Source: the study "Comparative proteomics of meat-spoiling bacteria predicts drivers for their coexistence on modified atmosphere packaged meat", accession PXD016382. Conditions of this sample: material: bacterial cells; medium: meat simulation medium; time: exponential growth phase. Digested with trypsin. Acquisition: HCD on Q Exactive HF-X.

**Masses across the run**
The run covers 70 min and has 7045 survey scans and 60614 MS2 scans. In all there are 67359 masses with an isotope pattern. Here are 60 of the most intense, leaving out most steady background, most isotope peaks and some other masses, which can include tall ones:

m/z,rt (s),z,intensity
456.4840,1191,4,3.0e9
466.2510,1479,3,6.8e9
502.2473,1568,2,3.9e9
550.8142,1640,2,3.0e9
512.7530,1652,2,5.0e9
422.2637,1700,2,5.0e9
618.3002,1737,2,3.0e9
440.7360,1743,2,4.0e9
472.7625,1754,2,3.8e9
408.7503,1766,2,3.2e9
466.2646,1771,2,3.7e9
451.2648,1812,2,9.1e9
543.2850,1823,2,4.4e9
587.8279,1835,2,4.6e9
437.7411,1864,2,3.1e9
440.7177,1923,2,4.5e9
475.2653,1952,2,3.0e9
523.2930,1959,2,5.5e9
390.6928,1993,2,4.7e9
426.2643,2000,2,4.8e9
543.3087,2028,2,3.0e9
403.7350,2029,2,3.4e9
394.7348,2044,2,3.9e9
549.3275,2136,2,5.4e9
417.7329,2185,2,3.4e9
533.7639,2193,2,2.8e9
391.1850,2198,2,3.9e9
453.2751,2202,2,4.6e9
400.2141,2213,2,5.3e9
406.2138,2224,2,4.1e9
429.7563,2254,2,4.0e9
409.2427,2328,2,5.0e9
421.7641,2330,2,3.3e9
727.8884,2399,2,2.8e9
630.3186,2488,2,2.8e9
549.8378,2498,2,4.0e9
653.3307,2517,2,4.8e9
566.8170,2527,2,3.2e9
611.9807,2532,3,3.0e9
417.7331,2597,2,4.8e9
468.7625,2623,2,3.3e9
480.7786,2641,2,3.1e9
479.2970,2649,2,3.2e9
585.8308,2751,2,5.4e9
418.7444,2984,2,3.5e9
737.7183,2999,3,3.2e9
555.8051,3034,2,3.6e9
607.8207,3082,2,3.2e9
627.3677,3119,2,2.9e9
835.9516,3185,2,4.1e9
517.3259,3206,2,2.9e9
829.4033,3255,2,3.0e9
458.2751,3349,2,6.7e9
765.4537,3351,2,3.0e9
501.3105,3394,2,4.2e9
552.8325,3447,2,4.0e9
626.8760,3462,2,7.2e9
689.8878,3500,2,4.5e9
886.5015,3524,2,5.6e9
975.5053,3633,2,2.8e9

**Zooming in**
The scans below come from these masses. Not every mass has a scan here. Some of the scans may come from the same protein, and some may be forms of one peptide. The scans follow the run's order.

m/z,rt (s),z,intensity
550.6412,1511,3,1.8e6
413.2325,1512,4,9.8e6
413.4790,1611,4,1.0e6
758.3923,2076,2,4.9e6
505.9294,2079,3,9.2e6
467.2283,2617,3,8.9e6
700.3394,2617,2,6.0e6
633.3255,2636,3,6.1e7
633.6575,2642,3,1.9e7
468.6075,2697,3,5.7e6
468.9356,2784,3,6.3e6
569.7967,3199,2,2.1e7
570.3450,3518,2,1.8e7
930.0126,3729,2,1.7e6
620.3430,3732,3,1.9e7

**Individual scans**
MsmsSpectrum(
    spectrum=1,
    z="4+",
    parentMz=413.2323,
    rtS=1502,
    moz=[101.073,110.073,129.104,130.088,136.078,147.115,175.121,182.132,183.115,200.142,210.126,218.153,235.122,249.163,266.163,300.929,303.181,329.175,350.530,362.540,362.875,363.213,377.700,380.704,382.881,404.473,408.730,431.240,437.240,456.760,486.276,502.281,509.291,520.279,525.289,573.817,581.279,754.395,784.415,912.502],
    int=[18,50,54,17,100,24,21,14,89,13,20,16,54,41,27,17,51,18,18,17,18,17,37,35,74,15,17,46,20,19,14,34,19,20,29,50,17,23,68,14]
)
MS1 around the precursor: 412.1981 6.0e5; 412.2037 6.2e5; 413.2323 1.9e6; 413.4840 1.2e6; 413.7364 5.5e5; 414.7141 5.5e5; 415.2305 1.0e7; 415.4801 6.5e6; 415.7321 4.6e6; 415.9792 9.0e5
Best match: QVIYPHKPANAQQR
Confidence: confident, 99%
Protein: RNA-binding transcriptional accessory protein (C122C_1208, A0A9Q3SXN7)
Assigned peaks:
136.08	Y immonium
382.88	y10 3+
784.42	y7
235.12	internal PH
303.18	y2
110.07	H immonium
573.82	y10 2+
431.24	y3
502.28	y4
525.29	y9 2+
266.16	internal HK
175.12	y1
437.24	y11 3+
210.13	b2-H2O
456.76	y8 2+
509.29	b9-NH3 2+
350.53	y9 3+
101.07	a1
408.73	p-H2O 4+
486.28	b4-H2O
912.50	y8
200.14	a2

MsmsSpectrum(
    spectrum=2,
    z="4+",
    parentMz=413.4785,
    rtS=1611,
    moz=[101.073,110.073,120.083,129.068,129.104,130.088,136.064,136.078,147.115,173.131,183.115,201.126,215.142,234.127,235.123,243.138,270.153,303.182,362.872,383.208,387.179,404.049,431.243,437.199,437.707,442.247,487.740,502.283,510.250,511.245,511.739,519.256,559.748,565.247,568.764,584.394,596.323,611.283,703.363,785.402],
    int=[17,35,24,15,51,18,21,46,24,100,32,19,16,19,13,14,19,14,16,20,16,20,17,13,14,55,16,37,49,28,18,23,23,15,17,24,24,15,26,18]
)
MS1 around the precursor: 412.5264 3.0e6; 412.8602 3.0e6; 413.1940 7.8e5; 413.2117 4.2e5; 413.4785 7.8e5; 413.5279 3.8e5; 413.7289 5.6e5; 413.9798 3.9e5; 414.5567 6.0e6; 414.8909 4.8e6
Relative to scan 1, this peptide measures about 0.98 Da heavier. The peaks in common include that scan's y2, y3 and y4. Shifted by that mass, divided by the ion's charge: that scan's y7 to 785.40, y10 3+ to 383.21.
Best match: QVIYPHKPAN[Deamidated]AQQR
Confidence: possible, 55%
Protein: RNA-binding transcriptional accessory protein (C122C_1208, A0A9Q3SXN7), if the peptide is right
Assigned peaks:
136.08	Y immonium
502.28	y4
110.07	H immonium
383.21	y10 3+
785.40	y7
431.24	y3
101.07	a1
303.18	y2

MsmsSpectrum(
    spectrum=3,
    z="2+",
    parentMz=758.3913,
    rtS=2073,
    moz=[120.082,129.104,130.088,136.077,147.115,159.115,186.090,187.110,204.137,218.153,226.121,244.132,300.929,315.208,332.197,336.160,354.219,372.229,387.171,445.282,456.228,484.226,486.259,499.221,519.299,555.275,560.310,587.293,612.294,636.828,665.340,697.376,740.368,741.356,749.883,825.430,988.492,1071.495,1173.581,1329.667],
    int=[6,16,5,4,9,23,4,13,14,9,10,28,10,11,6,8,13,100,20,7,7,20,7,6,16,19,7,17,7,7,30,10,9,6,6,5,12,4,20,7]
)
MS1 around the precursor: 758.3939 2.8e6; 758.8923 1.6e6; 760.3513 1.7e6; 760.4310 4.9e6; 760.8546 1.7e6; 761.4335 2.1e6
Best match: SVGVGQYQHDLNAK
Confidence: confident, 99%
Protein: RNA-binding transcriptional accessory protein (C122C_1208, A0A9Q3SXN7)
Assigned peaks:
665.34	y12 2+
244.13	b3
159.12	a2
1173.58	y10
587.29	y10 2+
129.10	y1-H2O
187.11	b2
988.49	y8
697.38	y6
226.12	b3-H2O
147.12	y1
218.15	y2
445.28	y4
1329.67	y12
560.31	y5
636.83	y11 2+
332.20	y3
749.88	p-NH3 2+
825.43	y7
130.09	y1-NH3
136.08	Y immonium
1071.50	b10
186.09	internal GQ

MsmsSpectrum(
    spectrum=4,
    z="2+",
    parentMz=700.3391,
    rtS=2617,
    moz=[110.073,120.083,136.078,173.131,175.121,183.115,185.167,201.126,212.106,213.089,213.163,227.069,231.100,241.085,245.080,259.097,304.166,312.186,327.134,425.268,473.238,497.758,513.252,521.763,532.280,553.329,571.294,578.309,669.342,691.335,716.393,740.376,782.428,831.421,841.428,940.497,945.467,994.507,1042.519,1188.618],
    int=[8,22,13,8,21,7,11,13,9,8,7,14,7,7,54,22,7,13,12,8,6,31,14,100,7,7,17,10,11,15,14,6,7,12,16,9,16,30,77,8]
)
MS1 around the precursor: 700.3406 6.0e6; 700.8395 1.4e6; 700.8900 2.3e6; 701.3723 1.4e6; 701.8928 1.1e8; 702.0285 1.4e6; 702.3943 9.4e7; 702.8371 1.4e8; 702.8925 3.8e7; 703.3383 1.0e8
Best match: EEFPDLHVEER
Confidence: confident, 99%
Protein: RNA-binding transcriptional accessory protein (C122C_1208, A0A9Q3SXN7)
Assigned peaks:
497.76	y8 2+
994.51	y8
120.08	F immonium
259.10	b2
175.12	y1
571.29	y9 2+
691.34	p-H2O 2+
669.34	y5
110.07	H immonium
532.28	y4
782.43	y6
304.17	y2
231.10	a2
241.09	b2-H2O
Probably co-isolated: LVTFVTGEEHIR [z=2] - b2 213.16, y3 425.27, y6 740.38, y7 841.43, y8 940.50, y10 1188.62

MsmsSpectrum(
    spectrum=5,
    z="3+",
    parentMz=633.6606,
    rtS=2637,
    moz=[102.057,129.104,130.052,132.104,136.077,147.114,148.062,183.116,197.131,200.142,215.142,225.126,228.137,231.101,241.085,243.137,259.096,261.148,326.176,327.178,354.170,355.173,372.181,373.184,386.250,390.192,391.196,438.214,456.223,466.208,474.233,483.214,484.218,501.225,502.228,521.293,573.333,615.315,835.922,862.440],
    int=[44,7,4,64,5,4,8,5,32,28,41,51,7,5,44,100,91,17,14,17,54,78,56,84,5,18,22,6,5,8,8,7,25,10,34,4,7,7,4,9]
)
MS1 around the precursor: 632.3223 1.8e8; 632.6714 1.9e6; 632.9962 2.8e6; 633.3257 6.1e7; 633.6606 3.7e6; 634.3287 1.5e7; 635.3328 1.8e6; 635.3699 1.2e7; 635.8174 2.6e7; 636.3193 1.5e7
Best match: no reliable match

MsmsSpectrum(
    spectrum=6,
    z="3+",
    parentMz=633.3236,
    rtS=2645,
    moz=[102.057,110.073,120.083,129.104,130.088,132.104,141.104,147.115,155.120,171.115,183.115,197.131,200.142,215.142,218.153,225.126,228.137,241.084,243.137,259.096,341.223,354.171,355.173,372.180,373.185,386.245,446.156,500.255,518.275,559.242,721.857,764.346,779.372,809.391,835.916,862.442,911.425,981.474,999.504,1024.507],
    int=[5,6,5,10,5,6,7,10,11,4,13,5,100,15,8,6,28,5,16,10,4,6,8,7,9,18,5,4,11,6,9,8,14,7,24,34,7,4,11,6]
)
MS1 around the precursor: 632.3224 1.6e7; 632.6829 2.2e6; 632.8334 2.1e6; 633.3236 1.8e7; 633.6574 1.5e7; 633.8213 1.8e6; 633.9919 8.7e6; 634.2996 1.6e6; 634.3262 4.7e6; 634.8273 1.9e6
Best match: NILDNTDIHPESYPAAK
Confidence: confident, 99%
Protein: RNA-binding transcriptional accessory protein (C122C_1208, A0A9Q3SXN7)
Assigned peaks:
200.14	a2
862.44	y8
228.14	b2
835.92	y15 2+
386.25	y4
779.37	y14 2+
999.50	y9
129.10	y1-H2O
147.12	y1
721.86	y13 2+
218.15	y2
110.07	H immonium
102.06	E immonium
130.09	y1-NH3
446.16	internal DNTD
500.26	y9 2+
341.22	b3

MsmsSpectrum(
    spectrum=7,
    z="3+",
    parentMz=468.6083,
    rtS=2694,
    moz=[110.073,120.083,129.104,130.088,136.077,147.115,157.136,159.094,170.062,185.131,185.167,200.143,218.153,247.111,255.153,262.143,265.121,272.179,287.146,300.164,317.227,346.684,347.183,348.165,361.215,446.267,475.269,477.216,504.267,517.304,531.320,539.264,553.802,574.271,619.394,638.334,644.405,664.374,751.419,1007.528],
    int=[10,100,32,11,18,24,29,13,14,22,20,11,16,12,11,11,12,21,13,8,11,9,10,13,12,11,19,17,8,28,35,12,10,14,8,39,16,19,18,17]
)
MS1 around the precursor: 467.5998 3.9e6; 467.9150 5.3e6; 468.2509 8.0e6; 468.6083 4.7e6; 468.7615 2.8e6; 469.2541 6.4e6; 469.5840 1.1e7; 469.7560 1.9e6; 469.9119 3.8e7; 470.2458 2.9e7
Best match: LAIVDGNGEFLKK
Confidence: probable, 90%
Protein: RNA-binding transcriptional accessory protein (C122C_1208, A0A9Q3SXN7)
Assigned peaks:
120.08	F immonium
129.10	y1-H2O
157.14	a2
147.12	y1
185.13	b2
1007.53	y9
130.09	y1-NH3
553.80	y10 2+
504.27	y9 2+

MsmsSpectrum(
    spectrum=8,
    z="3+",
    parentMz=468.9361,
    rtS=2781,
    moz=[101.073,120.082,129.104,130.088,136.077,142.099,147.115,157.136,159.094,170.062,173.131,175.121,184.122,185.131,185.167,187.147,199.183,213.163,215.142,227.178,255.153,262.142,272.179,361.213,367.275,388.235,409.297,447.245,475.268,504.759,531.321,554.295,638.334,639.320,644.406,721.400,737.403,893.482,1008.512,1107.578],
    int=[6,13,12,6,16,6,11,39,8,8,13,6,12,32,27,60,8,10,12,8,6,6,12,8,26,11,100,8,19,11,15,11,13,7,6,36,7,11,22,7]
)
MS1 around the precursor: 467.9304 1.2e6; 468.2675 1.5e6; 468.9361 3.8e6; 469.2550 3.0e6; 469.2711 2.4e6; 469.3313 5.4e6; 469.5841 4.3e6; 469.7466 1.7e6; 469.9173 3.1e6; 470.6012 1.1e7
Against scan 7, the neutral mass is about 0.98 Da heavier. Recurring here: that scan's b2 and y1. Moved by the same mass, divided by the ion's charge: scan 7's y9 to 1008.51, y9 2+ to 504.76, y10 2+ to 554.30.
Best match: LAIVDGN[Deamidated]GEFLKK
Confidence: probable, 95%
Protein: RNA-binding transcriptional accessory protein (C122C_1208, A0A9Q3SXN7)
Assigned peaks:
157.14	a2
185.13	b2
1008.51	y9
120.08	F immonium
129.10	y1-H2O
147.12	y1
504.76	y9 2+
554.30	y10 2+
893.48	y8
447.25	y8 2+
1107.58	y10
130.09	y1-NH3

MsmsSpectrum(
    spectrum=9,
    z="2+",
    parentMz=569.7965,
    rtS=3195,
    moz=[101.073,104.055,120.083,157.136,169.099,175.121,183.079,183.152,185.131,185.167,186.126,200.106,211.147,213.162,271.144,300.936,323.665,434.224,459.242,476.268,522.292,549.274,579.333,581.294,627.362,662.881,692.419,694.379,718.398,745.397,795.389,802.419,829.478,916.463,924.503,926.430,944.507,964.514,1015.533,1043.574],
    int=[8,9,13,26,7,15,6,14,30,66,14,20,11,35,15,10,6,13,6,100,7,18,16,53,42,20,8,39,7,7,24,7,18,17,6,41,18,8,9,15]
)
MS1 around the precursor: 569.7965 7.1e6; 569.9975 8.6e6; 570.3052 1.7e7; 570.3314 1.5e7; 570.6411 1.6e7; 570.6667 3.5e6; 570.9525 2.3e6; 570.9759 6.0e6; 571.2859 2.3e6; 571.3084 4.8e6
Best match: IVMGFDPGFR
Confidence: probable, 90%
Protein: RNA-binding transcriptional accessory protein (C122C_1208, A0A9Q3SXN7)
Assigned peaks:
476.27	y4
185.17	a2
926.43	y8
213.16	b2
795.39	y7
175.12	y1
120.08	F immonium
104.06	M immonium
459.24	y4-NH3
Probably co-isolated: LAAQAPIVDHILQYR [z=3] - b2 185.13, y4 579.33, y5 692.42, y6 829.48, y7 944.51, y8 1043.57

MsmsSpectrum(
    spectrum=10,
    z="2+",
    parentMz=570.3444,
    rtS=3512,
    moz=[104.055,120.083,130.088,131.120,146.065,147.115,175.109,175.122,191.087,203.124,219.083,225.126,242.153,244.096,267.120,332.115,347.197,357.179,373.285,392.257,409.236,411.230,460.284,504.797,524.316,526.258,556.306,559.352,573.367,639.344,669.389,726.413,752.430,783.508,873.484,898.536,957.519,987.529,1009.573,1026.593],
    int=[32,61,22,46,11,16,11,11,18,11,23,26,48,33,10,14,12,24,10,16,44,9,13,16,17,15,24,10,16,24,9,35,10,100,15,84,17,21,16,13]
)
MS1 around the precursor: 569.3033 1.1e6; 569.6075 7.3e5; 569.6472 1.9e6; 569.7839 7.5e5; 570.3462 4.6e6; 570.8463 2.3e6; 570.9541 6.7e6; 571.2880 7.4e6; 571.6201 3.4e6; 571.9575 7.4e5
Best match: IQDPLAELIK
Confidence: confident, 99%
Protein: RNA-binding transcriptional accessory protein (C122C_1208, A0A9Q3SXN7)
Assigned peaks:
783.51	y7
898.54	y8
242.15	b2
244.10	internal QD
225.13	b2-NH3
357.18	b3
130.09	y1-NH3
524.32	internal PLAEL
504.80	y9-H2O 2+
1009.57	y9-NH3
147.12	y1
392.26	y7 2+
573.37	y5
1026.59	y9
373.29	y3
411.23	internal PLAE
Probably co-isolated: MSMVFQNFGLFPHR [z=3] - y1 175.12, b2 219.08, y3 409.24, y4 556.31, y5 669.39, y6 726.41, y7 873.48, y8 987.53

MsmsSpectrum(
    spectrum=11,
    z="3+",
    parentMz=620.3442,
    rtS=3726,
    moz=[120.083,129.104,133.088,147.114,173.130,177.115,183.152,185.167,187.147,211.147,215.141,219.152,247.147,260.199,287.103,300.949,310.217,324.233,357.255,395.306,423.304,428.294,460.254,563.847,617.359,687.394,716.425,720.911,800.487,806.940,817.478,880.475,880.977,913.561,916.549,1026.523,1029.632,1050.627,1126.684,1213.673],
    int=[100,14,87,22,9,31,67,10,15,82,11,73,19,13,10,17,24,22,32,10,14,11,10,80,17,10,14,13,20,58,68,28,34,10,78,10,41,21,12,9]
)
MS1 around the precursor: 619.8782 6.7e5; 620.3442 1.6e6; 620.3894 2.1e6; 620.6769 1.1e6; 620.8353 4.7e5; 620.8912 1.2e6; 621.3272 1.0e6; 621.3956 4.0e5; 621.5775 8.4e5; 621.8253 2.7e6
Best match: VFGDNLYHLLMQAPLK
Confidence: confident, 99%
Protein: RNA-binding transcriptional accessory protein (C122C_1208, A0A9Q3SXN7)
Assigned peaks:
120.08	F immonium
219.15	a2
806.94	y14 2+
880.98	y15 2+ M+1
357.26	y3
880.48	y15 2+
147.11	y1
1050.63	y9
800.49	y7
247.15	b2
129.10	y1-H2O
260.20	y2
720.91	y12 2+
428.29	y4
913.56	y8
287.10	internal GDN
687.39	y6
Probably co-isolated: LPIVTVLDELK [z=2] - b2 211.15, b3 324.23, b4 423.30, y5 617.36, y6 716.43, y7 817.48, y8 916.55, y9 1029.63, y10 1126.68

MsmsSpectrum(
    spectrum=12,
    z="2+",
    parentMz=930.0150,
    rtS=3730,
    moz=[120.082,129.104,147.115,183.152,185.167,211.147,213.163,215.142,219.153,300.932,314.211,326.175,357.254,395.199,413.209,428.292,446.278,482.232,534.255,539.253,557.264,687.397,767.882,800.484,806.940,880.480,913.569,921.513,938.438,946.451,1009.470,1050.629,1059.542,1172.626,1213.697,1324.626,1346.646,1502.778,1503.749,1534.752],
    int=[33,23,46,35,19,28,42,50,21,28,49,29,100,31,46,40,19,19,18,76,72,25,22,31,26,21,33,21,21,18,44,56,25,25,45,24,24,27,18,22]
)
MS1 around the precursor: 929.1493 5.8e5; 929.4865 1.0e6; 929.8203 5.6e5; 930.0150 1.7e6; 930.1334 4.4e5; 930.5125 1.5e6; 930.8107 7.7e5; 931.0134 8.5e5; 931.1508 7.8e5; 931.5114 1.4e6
Same neutral mass as scan 11, at another charge and at about the same time. The peaks in common include that scan's y3, y4, y6, y7, y8, y9, y14 2+ and y15 2+.
Best match: VFGDNLYHLLMQAPLK
Confidence: confident, 99%
Protein: RNA-binding transcriptional accessory protein (C122C_1208, A0A9Q3SXN7)
Assigned peaks:
357.25	y3
1050.63	y9
147.12	y1
1213.70	y10
428.29	y4
183.15	internal PL-CO
120.08	F immonium
913.57	y8
800.48	y7
211.15	internal PL
1502.78	b13
806.94	y14 2+
1172.63	b10
687.40	y6
1059.54	b9
129.10	y1-H2O
219.15	a2
880.48	y15 2+
946.45	b8
Probably co-isolated: LVLPIDSLAADAFSNDAK [z=2] - b2 213.16, y9 938.44, y10 1009.47, y13 1324.63, y15 1534.75

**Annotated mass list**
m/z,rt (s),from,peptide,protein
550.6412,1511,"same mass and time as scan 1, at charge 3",QVIYPHKPANAQQR,RNA-binding transcriptional accessory protein (A0A9Q3SXN7)
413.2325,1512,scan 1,QVIYPHKPANAQQR,RNA-binding transcriptional accessory protein (A0A9Q3SXN7)
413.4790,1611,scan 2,QVIYPHKPAN[Deamidated]AQQR (uncertain),"RNA-binding transcriptional accessory protein (A0A9Q3SXN7), if the peptide is right"
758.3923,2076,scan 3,SVGVGQYQHDLNAK,RNA-binding transcriptional accessory protein (A0A9Q3SXN7)
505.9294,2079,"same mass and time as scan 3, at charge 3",SVGVGQYQHDLNAK,RNA-binding transcriptional accessory protein (A0A9Q3SXN7)
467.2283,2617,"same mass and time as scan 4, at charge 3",EEFPDLHVEER,RNA-binding transcriptional accessory protein (A0A9Q3SXN7)
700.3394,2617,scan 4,EEFPDLHVEER,RNA-binding transcriptional accessory protein (A0A9Q3SXN7)
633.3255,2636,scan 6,NILDNTDIHPESYPAAK,RNA-binding transcriptional accessory protein (A0A9Q3SXN7)
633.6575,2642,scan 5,unassigned,-
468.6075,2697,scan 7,LAIVDGNGEFLKK,RNA-binding transcriptional accessory protein (A0A9Q3SXN7)
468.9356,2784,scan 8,LAIVDGN[Deamidated]GEFLKK,RNA-binding transcriptional accessory protein (A0A9Q3SXN7)
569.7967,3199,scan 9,IVMGFDPGFR,RNA-binding transcriptional accessory protein (A0A9Q3SXN7)
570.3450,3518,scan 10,IQDPLAELIK,RNA-binding transcriptional accessory protein (A0A9Q3SXN7)
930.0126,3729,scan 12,VFGDNLYHLLMQAPLK,RNA-binding transcriptional accessory protein (A0A9Q3SXN7)
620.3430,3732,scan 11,VFGDNLYHLLMQAPLK,RNA-binding transcriptional accessory protein (A0A9Q3SXN7)

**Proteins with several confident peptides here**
- Scans 1, 3, 4, 6, 7, 8, 9, 10, 11 and 12: 8 peptides of RNA-binding transcriptional accessory protein (C122C_1208, A0A9Q3SXN7). These scans cover residues 311-326, 329-338, 343-369, 432-442, 451-460, 465-478 and 562-578 of its 731 residues. Scan 2 may belong here too.